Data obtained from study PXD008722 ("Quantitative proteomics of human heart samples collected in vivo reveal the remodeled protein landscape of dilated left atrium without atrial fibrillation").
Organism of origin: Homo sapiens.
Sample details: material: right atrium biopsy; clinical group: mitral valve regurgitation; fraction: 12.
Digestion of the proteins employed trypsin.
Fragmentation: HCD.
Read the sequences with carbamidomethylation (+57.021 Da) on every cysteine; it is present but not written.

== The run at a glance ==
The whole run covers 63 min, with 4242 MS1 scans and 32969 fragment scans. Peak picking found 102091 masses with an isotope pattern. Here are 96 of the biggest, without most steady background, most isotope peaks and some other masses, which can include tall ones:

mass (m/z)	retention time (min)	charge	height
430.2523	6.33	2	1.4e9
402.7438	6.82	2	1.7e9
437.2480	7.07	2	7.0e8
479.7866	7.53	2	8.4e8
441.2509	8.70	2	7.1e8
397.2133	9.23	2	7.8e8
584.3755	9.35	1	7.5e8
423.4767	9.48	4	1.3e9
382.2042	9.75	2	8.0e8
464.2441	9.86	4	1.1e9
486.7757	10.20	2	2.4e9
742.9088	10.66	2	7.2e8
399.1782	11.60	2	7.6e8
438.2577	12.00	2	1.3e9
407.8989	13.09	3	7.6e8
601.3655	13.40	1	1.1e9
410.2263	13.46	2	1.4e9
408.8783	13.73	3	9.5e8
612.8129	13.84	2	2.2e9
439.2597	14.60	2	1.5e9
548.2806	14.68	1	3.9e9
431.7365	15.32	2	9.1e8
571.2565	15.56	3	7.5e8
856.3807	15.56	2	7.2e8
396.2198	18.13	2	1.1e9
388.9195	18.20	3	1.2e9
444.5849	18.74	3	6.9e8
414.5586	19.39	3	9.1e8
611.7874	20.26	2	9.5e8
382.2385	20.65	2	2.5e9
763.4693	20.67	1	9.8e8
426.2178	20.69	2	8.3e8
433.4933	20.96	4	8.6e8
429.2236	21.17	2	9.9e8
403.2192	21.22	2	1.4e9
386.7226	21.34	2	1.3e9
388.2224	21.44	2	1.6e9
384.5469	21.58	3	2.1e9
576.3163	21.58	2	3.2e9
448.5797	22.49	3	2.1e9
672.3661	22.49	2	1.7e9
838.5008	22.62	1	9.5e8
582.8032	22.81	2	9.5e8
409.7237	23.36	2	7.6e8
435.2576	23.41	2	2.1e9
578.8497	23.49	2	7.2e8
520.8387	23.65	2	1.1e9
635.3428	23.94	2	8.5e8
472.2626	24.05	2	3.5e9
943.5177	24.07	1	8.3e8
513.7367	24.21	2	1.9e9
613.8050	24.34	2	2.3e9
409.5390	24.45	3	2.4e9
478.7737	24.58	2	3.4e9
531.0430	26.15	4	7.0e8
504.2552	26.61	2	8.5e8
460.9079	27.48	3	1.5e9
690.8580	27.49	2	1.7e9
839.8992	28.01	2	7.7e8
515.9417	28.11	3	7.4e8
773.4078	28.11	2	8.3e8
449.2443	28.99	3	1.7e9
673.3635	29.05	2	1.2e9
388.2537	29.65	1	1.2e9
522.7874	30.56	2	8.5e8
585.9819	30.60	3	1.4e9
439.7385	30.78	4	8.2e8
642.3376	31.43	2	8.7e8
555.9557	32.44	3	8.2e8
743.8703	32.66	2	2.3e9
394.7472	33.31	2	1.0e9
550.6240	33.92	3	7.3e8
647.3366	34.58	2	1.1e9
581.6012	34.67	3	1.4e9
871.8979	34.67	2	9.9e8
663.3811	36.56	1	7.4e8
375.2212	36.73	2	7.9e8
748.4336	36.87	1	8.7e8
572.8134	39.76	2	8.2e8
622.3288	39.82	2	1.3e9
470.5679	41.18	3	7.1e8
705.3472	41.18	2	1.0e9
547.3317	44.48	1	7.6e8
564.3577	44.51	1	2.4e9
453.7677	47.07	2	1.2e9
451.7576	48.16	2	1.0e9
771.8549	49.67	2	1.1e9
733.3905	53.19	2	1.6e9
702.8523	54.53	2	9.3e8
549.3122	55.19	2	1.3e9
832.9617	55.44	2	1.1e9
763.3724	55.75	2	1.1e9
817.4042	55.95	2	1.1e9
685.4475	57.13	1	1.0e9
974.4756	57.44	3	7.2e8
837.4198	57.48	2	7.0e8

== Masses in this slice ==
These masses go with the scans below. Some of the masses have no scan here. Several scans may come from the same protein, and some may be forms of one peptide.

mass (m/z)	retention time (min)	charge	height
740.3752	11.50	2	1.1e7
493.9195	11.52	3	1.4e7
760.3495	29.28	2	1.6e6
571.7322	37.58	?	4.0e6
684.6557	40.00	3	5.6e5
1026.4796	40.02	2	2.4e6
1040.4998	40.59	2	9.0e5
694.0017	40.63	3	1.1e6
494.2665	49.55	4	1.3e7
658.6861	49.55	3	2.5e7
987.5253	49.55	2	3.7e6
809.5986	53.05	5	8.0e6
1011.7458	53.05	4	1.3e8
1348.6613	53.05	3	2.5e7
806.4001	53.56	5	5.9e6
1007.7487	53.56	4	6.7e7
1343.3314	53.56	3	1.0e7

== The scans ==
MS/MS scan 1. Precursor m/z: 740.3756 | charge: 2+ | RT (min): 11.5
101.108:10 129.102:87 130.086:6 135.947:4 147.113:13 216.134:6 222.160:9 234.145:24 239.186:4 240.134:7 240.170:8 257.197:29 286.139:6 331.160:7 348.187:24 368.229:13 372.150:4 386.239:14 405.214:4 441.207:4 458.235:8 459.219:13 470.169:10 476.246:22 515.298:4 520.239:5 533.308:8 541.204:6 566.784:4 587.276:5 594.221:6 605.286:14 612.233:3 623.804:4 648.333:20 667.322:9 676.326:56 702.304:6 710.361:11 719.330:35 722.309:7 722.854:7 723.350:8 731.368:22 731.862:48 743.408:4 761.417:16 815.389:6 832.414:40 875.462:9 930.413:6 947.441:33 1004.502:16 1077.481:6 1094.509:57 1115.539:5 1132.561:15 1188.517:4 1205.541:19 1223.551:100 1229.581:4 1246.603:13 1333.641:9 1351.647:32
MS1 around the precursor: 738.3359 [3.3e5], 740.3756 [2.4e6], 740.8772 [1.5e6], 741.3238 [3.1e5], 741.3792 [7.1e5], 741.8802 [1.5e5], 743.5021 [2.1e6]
Shortlist:
1. KKEFDINQ[+0.9840]QNSK (confidence 0.99)
Interpreted peaks:
147.113 y1
234.145 y2
348.187 y3
476.246 y4
605.286 y5
719.330 y6
832.414 y7
947.441 y8
1094.509 y9
1223.551 y10
1351.647 y11
676.326 y11++
257.197 b2
386.239 b3
533.308 b4
648.333 b5
761.417 b6
875.462 b7
1004.502 b8
1132.561 b9
566.784 b9++
1246.603 b10
623.804 b10++
1333.641 b11
667.322 b11++
129.102 y1-H2O
130.086 y1-NH3
216.134 y2-H2O
331.160 y3-NH3
458.235 y4-H2O
459.219 y4-NH3
587.276 y5-H2O
702.304 y6-NH3
815.389 y7-NH3
930.413 y8-NH3
1077.481 y9-NH3
1205.541 y10-H2O
239.186 b2-H2O
240.170 b2-NH3
368.229 b3-H2O
515.298 b4-H2O
743.408 b6-H2O
1115.539 b9-NH3
1229.581 b10-NH3
101.108 a1
731.368 precursor-H2O++
731.862 precursor-NH3++
372.150 internal NQ[+0.9840]Q
405.214 internal KEF
520.239 internal KEFD

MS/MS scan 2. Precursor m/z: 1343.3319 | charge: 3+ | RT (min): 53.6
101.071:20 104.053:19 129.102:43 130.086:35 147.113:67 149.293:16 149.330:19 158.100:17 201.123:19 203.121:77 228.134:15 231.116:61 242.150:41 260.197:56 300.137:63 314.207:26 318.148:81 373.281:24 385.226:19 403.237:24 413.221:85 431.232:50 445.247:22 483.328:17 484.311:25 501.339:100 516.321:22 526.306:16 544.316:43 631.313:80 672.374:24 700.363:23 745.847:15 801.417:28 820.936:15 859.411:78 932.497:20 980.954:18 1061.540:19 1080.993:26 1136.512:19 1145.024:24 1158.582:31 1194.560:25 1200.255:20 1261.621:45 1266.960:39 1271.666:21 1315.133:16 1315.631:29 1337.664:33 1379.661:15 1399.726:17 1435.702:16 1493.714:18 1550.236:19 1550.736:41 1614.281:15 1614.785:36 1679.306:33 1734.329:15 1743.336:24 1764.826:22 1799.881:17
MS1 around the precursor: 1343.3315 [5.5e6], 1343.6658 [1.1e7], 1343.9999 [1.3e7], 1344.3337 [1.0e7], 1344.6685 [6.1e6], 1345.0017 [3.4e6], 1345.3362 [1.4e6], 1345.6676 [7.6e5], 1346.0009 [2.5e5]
Shortlist:
1. MVSLLQEKNDLQLQVQAEQDNLNDAEERCDQLIK (confidence 0.99)
Interpreted peaks:
147.113 y1
260.197 y2
373.281 y3
501.339 y4
932.497 y7
1061.540 y8
1261.621 y10
631.313 y10++
745.847 y12++
859.411 y14++
980.954 y16++
1080.993 y18++
1145.024 y19++
1194.560 y20++
1315.133 y22++
1435.702 y24++
1550.236 y26++
1614.281 y27++
231.116 b2
318.148 b3
431.232 b4
544.316 b5
672.374 b6
801.417 b7
1158.582 b10
1271.666 b11
1399.726 b12
700.363 b12++
820.936 b14++
129.102 y1-H2O
130.086 y1-NH3
483.328 y4-H2O
484.311 y4-NH3
1136.512 y19-NH3++
1734.329 y29-NH3++
300.137 b3-H2O
413.221 b4-H2O
526.306 b5-H2O
203.121 a2
403.237 a4
516.321 a5
201.123 internal SL
228.134 internal QV
242.150 internal LQ
314.207 internal SLL
101.071 Q immonium
104.053 M immonium
1315.631 y22++ isotope
1550.736 y26++ isotope
1614.785 y27++ isotope

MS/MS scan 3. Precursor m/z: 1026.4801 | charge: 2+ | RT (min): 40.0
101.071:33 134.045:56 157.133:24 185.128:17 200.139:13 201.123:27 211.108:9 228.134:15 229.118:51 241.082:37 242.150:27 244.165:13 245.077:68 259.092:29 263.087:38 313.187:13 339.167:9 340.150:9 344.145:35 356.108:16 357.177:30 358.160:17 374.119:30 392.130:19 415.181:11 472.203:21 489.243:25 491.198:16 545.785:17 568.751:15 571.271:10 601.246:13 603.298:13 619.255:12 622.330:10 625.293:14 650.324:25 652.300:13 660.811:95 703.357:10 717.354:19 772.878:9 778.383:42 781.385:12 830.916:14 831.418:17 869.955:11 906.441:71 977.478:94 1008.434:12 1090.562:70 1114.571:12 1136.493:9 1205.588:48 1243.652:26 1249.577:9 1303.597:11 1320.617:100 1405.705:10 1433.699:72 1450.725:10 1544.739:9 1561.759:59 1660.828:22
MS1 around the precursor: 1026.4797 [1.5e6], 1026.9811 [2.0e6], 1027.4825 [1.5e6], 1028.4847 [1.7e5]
Shortlist:
1. ALQEAHQQALDDLQVEED (confidence 0.99)
Interpreted peaks:
134.045 y1
263.087 y2
392.130 y3
491.198 y4
619.255 y5
185.128 b2
313.187 b3
650.324 b6
778.383 b7
906.441 b8
977.478 b9
489.243 b9++
1090.562 b10
545.785 b10++
1205.588 b11
603.298 b11++
1320.617 b12
660.811 b12++
1433.699 b13
717.354 b13++
1561.759 b14
781.385 b14++
1660.828 b15
830.916 b15++
245.077 y2-H2O
374.119 y3-H2O
601.246 y5-H2O
1303.597 b12-NH3
652.300 b12-NH3++
1544.739 b14-NH3
157.133 a2
622.330 a6
1405.705 a13
200.139 internal QV-CO
201.123 internal LD-CO
228.134 internal QV
229.118 internal LD
241.082 internal EE-H2O
242.150 internal LQ
259.092 internal EE
340.150 internal VEE-H2O
344.145 internal LDD
357.177 internal DLQ
358.160 internal VEE
415.181 internal ALDD
472.203 internal DDLQ
101.071 Q immonium
831.418 b15++ isotope

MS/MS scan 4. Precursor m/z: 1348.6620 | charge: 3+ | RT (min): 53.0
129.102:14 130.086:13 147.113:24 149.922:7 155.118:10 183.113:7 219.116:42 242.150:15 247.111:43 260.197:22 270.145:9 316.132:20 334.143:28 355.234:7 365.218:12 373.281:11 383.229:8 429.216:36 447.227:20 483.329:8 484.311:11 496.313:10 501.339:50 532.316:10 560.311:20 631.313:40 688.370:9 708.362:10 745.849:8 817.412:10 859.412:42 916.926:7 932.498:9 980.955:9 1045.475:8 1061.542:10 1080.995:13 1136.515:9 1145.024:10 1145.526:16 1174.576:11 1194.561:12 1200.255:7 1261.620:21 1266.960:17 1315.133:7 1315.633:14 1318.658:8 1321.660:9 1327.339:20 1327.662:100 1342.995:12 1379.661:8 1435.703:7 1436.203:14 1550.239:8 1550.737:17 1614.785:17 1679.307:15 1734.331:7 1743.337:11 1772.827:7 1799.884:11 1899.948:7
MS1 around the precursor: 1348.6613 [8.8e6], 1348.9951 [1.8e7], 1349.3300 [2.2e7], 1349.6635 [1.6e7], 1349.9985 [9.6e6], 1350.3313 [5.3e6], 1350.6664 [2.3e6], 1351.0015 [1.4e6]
Against scan 2, the neutral mass is about 15.99 Da heavier. Shared peaks include that scan's y14++, y16++, y18++, y19++, y20++, y22++, y24++ and y26++. Shifted by that mass: scan 2's b2 to 247.111, b3 to 334.143, b4 to 447.227, b5 to 560.311, b6 to 688.370.
Shortlist:
1. M[+15.9949]VSLLQEKNDLQLQVQAEQDNLNDAEERCDQLIK (confidence 0.99)
Interpreted peaks:
147.113 y1
260.197 y2
373.281 y3
501.339 y4
932.498 y7
1061.542 y8
1261.620 y10
631.313 y10++
745.849 y12++
859.412 y14++
916.926 y15++
980.955 y16++
1045.475 y17++
1080.995 y18++
1145.024 y19++
1194.561 y20++
1315.133 y22++
1435.703 y24++
1550.239 y26++
247.111 b2
334.143 b3
447.227 b4
560.311 b5
688.370 b6
817.412 b7
1174.576 b10
708.362 b12++
129.102 y1-H2O
130.086 y1-NH3
483.329 y4-H2O
484.311 y4-NH3
1136.515 y19-NH3++
1734.331 y29-NH3++
183.113 b2-CH4SO
270.145 b3-CH4SO
316.132 b3-H2O
383.229 b4-CH4SO
429.216 b4-H2O
496.313 b5-CH4SO
219.116 a2
532.316 a5
1342.995 precursor-NH3+++
242.150 internal LQ
355.234 internal LLQ
1145.526 y19++ isotope
1315.633 y22++ isotope
1436.203 y24++ isotope
1550.737 y26++ isotope

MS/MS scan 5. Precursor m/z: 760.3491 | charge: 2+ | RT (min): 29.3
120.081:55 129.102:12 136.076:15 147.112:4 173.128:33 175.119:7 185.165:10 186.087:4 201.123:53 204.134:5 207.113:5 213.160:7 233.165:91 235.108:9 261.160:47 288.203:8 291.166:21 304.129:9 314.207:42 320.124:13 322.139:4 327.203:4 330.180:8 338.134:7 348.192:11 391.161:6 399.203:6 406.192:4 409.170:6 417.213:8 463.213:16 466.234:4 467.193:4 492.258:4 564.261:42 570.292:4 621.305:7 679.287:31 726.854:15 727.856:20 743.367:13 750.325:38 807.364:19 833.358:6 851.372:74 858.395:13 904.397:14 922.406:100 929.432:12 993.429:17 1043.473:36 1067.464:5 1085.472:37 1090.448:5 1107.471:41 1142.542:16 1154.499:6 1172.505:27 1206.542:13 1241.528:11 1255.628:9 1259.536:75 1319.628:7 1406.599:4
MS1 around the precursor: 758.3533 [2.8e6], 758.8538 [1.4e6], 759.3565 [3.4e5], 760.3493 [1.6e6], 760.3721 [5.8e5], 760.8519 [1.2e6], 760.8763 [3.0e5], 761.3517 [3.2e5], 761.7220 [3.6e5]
Shortlist:
1. LFSSYATADTGDSGK (confidence 0.99)
Interpreted peaks:
147.112 y1
204.134 y2
291.166 y3
406.192 y4
463.213 y5
564.261 y6
679.287 y7
750.325 y8
851.372 y9
922.406 y10
1085.472 y11
1172.505 y12
1259.536 y13
1406.599 y14
261.160 b2
348.192 b3
129.102 y1-H2O
833.358 y9-H2O
904.397 y10-H2O
1067.464 y11-H2O
1154.499 y12-H2O
1241.528 y13-H2O
330.180 b3-H2O
417.213 b4-H2O
233.165 a2
207.113 internal FS-CO
235.108 internal FS
304.129 internal FSS-H2O
320.124 internal SSY-H2O
322.139 internal FSS
338.134 internal SSY
409.170 internal SSYA
120.081 F immonium
136.076 Y immonium

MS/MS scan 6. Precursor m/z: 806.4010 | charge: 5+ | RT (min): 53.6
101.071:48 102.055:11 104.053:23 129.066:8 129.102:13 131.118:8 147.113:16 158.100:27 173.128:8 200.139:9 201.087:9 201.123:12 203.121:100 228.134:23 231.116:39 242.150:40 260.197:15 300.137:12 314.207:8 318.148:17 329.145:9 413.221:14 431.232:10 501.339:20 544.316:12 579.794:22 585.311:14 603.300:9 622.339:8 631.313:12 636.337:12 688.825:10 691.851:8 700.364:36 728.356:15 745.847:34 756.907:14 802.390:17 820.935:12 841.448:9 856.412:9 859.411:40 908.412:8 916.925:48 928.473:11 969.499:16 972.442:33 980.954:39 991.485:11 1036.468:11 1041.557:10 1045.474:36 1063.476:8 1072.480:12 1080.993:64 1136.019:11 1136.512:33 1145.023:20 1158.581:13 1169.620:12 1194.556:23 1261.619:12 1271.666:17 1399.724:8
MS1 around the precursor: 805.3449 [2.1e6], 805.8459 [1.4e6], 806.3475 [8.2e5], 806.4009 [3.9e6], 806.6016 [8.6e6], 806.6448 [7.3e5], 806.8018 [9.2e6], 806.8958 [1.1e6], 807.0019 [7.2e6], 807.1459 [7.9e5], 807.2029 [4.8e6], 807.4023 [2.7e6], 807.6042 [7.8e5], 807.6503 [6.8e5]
The same neutral mass as scan 2, in a different charge state and at about the same time. Recurring here: that scan's y10, y10++, y12++, y14++, y16++, y18++, y19++ and y20++.
Shortlist:
1. MVSLLQEKNDLQLQVQAEQDNLNDAEERCDQLIK (confidence 0.99)
Interpreted peaks:
147.113 y1
260.197 y2
501.339 y4
1261.619 y10
631.313 y10++
688.825 y11++
745.847 y12++
802.390 y13++
859.411 y14++
916.925 y15++
980.954 y16++
1045.474 y17++
1080.993 y18++
1145.023 y19++
1194.556 y20++
231.116 b2
318.148 b3
431.232 b4
544.316 b5
1158.581 b10
579.794 b10++
1271.666 b11
636.337 b11++
1399.724 b12
700.364 b12++
756.907 b13++
820.935 b14++
129.102 y1-H2O
908.412 y15-NH3++
972.442 y16-NH3++
1036.468 y17-H2O++
1072.480 y18-NH3++
1136.019 y19-H2O++
1136.512 y19-NH3++
300.137 b3-H2O
413.221 b4-H2O
691.851 b12-NH3++
203.121 a2
173.128 internal SL-CO
200.139 internal QV-CO
201.087 internal AE
201.123 internal SL
228.134 internal QV
242.150 internal LQ
314.207 internal SLL
329.145 internal QAE
101.071 Q immonium
102.055 E immonium
104.053 M immonium

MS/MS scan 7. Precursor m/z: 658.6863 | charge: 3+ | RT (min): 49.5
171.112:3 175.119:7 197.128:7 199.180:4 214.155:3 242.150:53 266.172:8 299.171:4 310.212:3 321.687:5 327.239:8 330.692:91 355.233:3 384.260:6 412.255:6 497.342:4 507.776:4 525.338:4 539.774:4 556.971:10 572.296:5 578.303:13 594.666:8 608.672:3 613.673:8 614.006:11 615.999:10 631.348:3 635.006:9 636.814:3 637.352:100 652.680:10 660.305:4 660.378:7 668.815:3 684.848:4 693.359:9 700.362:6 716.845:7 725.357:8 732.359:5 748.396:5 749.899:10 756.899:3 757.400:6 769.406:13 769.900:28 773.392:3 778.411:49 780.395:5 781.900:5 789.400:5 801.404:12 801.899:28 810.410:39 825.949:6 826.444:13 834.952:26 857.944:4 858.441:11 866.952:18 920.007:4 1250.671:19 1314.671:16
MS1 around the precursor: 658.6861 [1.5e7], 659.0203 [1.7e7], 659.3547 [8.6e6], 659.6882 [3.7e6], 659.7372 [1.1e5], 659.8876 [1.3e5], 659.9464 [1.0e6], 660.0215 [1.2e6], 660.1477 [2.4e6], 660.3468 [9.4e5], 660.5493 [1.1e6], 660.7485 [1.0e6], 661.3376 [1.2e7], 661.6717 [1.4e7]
Shortlist:
1. AGLLGLLEEM[+15.9949]RDERLSR (confidence 0.99)
Interpreted peaks:
175.119 y1
266.172 y4++
660.378 y5
330.692 y5++
539.774 y8++
668.815 y10++
725.357 y11++
781.900 y12++
810.410 y13++
866.952 y14++
578.303 y14+++
615.999 y15+++
635.006 y16+++
242.150 b3
355.233 b4
412.255 b5
525.338 b6
1314.671 b12
321.687 y5-H2O++
757.400 y6-H2O
507.776 y8-CH4SO++
636.814 y10-CH4SO++
660.305 y10-NH3++
693.359 y11-CH4SO++
716.845 y11-NH3++
749.899 y12-CH4SO++
773.392 y12-NH3++
778.411 y13-CH4SO++
801.404 y13-H2O++
801.899 y13-NH3++
834.952 y14-CH4SO++
857.944 y14-H2O++
858.441 y14-NH3++
1250.671 b12-CH4SO
214.155 a3
327.239 a4
384.260 a5
497.342 a6
637.352 precursor-CH4SO+++
652.680 precursor-H2O+++
171.112 internal GL

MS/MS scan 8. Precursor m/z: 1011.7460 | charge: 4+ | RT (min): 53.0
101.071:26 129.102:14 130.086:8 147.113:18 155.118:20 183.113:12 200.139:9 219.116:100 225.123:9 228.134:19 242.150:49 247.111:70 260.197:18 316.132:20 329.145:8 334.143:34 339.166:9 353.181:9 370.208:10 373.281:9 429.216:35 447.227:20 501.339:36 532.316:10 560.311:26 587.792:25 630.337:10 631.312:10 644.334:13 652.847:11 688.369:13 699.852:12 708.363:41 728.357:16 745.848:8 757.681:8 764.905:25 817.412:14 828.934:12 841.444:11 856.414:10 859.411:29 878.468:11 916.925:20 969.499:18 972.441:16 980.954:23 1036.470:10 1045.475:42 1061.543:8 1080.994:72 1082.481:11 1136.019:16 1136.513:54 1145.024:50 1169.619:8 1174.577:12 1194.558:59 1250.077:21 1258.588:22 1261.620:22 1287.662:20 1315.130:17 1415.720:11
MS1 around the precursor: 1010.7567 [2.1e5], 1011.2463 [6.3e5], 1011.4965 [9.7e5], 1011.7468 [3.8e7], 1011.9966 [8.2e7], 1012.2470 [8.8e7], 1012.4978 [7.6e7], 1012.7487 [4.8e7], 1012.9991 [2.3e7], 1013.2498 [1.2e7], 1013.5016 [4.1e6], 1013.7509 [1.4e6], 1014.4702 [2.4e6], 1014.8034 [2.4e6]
The same neutral mass as scan 4, in a different charge state and at about the same time. Shared peaks include that scan's y14++, y15++, y16++, y17++, y18++, y19++, y20++ and y22++.
Shortlist:
1. M[+15.9949]VSLLQEKNDLQLQVQAEQDNLNDAEERCDQLIK (confidence 0.99)
Interpreted peaks:
147.113 y1
260.197 y2
373.281 y3
501.339 y4
1061.543 y8
1261.620 y10
631.312 y10++
745.848 y12++
859.411 y14++
916.925 y15++
980.954 y16++
1045.475 y17++
1080.994 y18++
1145.024 y19++
1194.558 y20++
1258.588 y21++
1315.130 y22++
247.111 b2
334.143 b3
447.227 b4
560.311 b5
688.369 b6
817.412 b7
1174.577 b10
587.792 b10++
1287.662 b11
644.334 b11++
1415.720 b12
708.363 b12++
764.905 b13++
828.934 b14++
878.468 b15++
129.102 y1-H2O
130.086 y1-NH3
972.441 y16-NH3++
1036.470 y17-H2O++
1136.019 y19-H2O++
1136.513 y19-NH3++
1250.077 y21-NH3++
183.113 b2-CH4SO
316.132 b3-H2O
429.216 b4-H2O
699.852 b12-NH3++
969.499 b17-NH3++
219.116 a2
532.316 a5
200.139 internal QV-CO
228.134 internal QV
242.150 internal LQ
329.145 internal QAE
370.208 internal QLQ
101.071 Q immonium

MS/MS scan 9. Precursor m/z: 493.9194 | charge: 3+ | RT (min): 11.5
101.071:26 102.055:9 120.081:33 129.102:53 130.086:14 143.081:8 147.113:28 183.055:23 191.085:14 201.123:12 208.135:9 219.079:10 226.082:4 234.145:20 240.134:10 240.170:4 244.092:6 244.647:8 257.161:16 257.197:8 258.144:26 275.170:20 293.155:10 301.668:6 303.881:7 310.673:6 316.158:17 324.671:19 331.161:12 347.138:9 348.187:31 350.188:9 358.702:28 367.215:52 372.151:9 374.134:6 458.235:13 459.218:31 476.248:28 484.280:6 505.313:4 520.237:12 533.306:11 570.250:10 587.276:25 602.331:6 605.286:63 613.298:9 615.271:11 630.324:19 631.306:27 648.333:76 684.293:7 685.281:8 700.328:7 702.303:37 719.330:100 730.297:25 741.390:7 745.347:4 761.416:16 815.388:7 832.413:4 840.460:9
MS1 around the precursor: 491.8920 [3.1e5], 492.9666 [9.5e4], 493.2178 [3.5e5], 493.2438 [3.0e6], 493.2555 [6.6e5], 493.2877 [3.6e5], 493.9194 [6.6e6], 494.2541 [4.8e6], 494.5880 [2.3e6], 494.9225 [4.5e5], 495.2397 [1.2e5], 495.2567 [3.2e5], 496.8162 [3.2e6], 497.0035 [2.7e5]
Same neutral mass as scan 1, in a different charge state and at about the same time. Recurring here: that scan's b6, y1, y2, y3, y4, y5, y6 and y7.
Shortlist:
1. KKEFDINQ[+0.9840]QNSK (confidence 0.95)
Interpreted peaks:
147.113 y1
234.145 y2
348.187 y3
476.248 y4
605.286 y5
719.330 y6
832.413 y7
257.197 b2
129.102 b2++
533.306 b4
648.333 b5
324.671 b5++
761.416 b6
130.086 y1-NH3
331.161 y3-NH3
458.235 y4-H2O
459.218 y4-NH3
587.276 y5-H2O
702.303 y6-NH3
815.388 y7-NH3
240.170 b2-NH3
630.324 b5-H2O
631.306 b5-NH3
316.158 b5-NH3++
505.313 a4
240.134 internal KE-H2O
244.092 internal NQ[+0.9840]
258.144 internal KE
372.151 internal NQ[+0.9840]Q
520.237 internal KEFD
101.071 Q immonium
102.055 E immonium
120.081 F immonium

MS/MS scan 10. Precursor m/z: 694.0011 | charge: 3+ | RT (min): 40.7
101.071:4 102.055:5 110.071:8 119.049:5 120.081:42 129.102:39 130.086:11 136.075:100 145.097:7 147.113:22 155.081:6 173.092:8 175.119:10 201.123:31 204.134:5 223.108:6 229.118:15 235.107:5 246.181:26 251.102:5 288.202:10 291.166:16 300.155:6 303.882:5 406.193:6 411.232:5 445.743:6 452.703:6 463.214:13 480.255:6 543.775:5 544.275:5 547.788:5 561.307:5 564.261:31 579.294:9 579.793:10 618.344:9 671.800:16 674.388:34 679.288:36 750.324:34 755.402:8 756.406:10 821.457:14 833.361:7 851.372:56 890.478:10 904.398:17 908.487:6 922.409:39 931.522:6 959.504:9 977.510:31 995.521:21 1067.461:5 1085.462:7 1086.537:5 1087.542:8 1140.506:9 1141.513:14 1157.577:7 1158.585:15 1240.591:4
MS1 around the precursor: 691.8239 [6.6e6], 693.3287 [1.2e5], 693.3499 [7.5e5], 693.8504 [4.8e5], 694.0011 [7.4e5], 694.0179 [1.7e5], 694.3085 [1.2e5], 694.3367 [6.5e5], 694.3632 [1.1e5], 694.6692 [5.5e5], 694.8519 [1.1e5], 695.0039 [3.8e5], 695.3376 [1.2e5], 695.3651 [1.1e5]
Compared with scan 5, this peptide measures about 560.30 Da heavier. The peaks in common include scan 5's y4, y5, y6, y7, y8, y9, y10 and y11. Moved by the same mass: scan 5's b2 to 821.457 (b7 here), b3 to 908.487 (b8 here).
Shortlist:
1. KLM[+15.9949]ATLFSSYATADTGDSGK (confidence 0.99)
Interpreted peaks:
147.113 y1
204.134 y2
291.166 y3
406.193 y4
463.214 y5
564.261 y6
679.288 y7
750.324 y8
851.372 y9
922.409 y10
1085.462 y11
561.307 b5
674.388 b6
821.457 b7
411.232 b7++
908.487 b8
995.521 b9
1158.585 b10
579.793 b10++
129.102 y1-H2O
130.086 y1-NH3
223.108 y5-H2O++
833.361 y9-H2O
904.398 y10-H2O
452.703 y10-H2O++
1067.461 y11-H2O
544.275 b5-NH3
890.478 b8-H2O
445.743 b8-H2O++
931.522 b9-CH4SO
977.510 b9-H2O
145.097 internal AT-CO
155.081 internal AT-H2O
173.092 internal AT
235.107 internal FS
251.102 internal SY
120.081 F immonium
136.075 Y immonium

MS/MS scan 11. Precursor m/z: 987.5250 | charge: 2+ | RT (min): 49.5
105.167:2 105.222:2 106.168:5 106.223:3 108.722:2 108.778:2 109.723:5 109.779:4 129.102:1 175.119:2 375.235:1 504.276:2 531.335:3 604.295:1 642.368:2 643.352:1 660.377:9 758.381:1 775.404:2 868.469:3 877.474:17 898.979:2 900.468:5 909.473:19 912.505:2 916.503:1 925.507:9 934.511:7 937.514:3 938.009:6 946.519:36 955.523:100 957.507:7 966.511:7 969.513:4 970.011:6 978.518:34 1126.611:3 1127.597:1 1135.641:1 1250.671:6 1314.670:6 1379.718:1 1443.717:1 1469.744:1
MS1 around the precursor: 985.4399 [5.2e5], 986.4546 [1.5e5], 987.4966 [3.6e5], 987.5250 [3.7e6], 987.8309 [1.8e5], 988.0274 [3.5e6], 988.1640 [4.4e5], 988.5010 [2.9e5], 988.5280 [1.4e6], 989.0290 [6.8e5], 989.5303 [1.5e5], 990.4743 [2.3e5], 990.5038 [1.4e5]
Same neutral mass as scan 7, at another charge and at about the same time. Recurring here: that scan's b12, y1 and y5.
Shortlist:
1. AGLLGLLEEM[+15.9949]RDERLSR (confidence 0.90)
Interpreted peaks:
175.119 y1
375.235 y3
531.335 y4
660.377 y5
775.404 y6
604.295 y9++
1314.670 b12
1443.717 b13
900.468 b16++
642.368 y5-H2O
643.352 y5-NH3
758.381 y6-NH3
1135.641 b11-CH4SO
1250.671 b12-CH4SO
1379.718 b13-CH4SO
955.523 precursor-CH4SO++
978.518 precursor-H2O++

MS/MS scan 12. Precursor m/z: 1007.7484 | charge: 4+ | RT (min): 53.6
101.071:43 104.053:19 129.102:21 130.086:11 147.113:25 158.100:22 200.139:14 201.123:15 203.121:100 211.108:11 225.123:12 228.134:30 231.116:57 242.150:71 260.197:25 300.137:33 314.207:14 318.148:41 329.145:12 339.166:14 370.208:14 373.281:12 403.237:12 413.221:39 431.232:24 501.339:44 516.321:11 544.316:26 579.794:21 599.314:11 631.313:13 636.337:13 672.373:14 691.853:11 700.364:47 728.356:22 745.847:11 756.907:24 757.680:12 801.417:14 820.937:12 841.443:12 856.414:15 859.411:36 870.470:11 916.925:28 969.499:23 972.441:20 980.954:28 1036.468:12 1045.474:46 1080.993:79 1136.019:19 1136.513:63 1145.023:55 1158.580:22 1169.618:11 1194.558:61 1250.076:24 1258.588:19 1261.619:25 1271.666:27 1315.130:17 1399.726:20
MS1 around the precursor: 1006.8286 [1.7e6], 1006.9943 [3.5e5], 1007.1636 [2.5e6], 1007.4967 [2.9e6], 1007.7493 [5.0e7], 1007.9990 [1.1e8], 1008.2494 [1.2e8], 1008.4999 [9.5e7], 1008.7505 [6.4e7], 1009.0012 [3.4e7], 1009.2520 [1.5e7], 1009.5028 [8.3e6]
The same neutral mass as scan 6, in a different charge state and at about the same time. The peaks in common include scan 6's y12++, y14++, y15++, y16++, y17++, y18++, y19++ and y20++.
Shortlist:
1. MVSLLQEKNDLQLQVQAEQDNLNDAEERCDQLIK (confidence 0.99)
Interpreted peaks:
147.113 y1
260.197 y2
373.281 y3
501.339 y4
1261.619 y10
631.313 y10++
745.847 y12++
859.411 y14++
916.925 y15++
980.954 y16++
1045.474 y17++
1080.993 y18++
1145.023 y19++
1194.558 y20++
1258.588 y21++
1315.130 y22++
231.116 b2
318.148 b3
431.232 b4
544.316 b5
672.373 b6
801.417 b7
1158.580 b10
579.794 b10++
1271.666 b11
636.337 b11++
1399.726 b12
700.364 b12++
756.907 b13++
820.937 b14++
870.470 b15++
129.102 y1-H2O
130.086 y1-NH3
972.441 y16-NH3++
1036.468 y17-H2O++
1136.019 y19-H2O++
1136.513 y19-NH3++
1250.076 y21-NH3++
300.137 b3-H2O
413.221 b4-H2O
691.853 b12-NH3++
203.121 a2
403.237 a4
516.321 a5
200.139 internal QV-CO
201.123 internal SL
228.134 internal QV
242.150 internal LQ
314.207 internal SLL
329.145 internal QAE
370.208 internal QLQ
101.071 Q immonium
104.053 M immonium

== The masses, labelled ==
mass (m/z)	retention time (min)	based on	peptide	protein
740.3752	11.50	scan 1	KKEFDINQ[+0.9840]QNSK	MYH6
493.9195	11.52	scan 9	KKEFDINQ[+0.9840]QNSK	MYH6
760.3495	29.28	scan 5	LFSSYATADTGDSGK	MYH6
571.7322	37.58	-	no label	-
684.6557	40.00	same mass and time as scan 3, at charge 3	ALQEAHQQALDDLQVEED	MYH6
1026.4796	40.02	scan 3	ALQEAHQQALDDLQVEED	MYH6
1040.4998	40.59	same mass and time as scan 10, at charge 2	KLM[+15.9949]ATLFSSYATADTGDSGK	MYH6
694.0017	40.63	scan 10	KLM[+15.9949]ATLFSSYATADTGDSGK	MYH6
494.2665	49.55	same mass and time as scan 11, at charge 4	AGLLGLLEEM[+15.9949]RDERLSR	MYH6 (or a close relative)
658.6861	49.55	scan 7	AGLLGLLEEM[+15.9949]RDERLSR	MYH6 (or a close relative)
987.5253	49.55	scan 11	AGLLGLLEEM[+15.9949]RDERLSR	MYH6 (or a close relative)
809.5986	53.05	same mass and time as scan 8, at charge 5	M[+15.9949]VSLLQEKNDLQLQVQAEQDNLNDAEERCDQLIK	MYH6
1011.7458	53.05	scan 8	M[+15.9949]VSLLQEKNDLQLQVQAEQDNLNDAEERCDQLIK	MYH6
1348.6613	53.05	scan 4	M[+15.9949]VSLLQEKNDLQLQVQAEQDNLNDAEERCDQLIK	MYH6
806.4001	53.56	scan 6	MVSLLQEKNDLQLQVQAEQDNLNDAEERCDQLIK	MYH6
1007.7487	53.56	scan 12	MVSLLQEKNDLQLQVQAEQDNLNDAEERCDQLIK	MYH6
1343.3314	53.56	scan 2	MVSLLQEKNDLQLQVQAEQDNLNDAEERCDQLIK	MYH6

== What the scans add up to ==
- Scans 1, 2, 3, 4, 5, 6, 7, 8, 9, 10, 11 and 12: 6 peptides of Myosin-6 (MYH6, P13533). These scans cover residues 616-635, 769-785, 879-912, 1000-1017 and 1084-1095 of its 1939 residues. 1 of the peptides could also come from a close relative.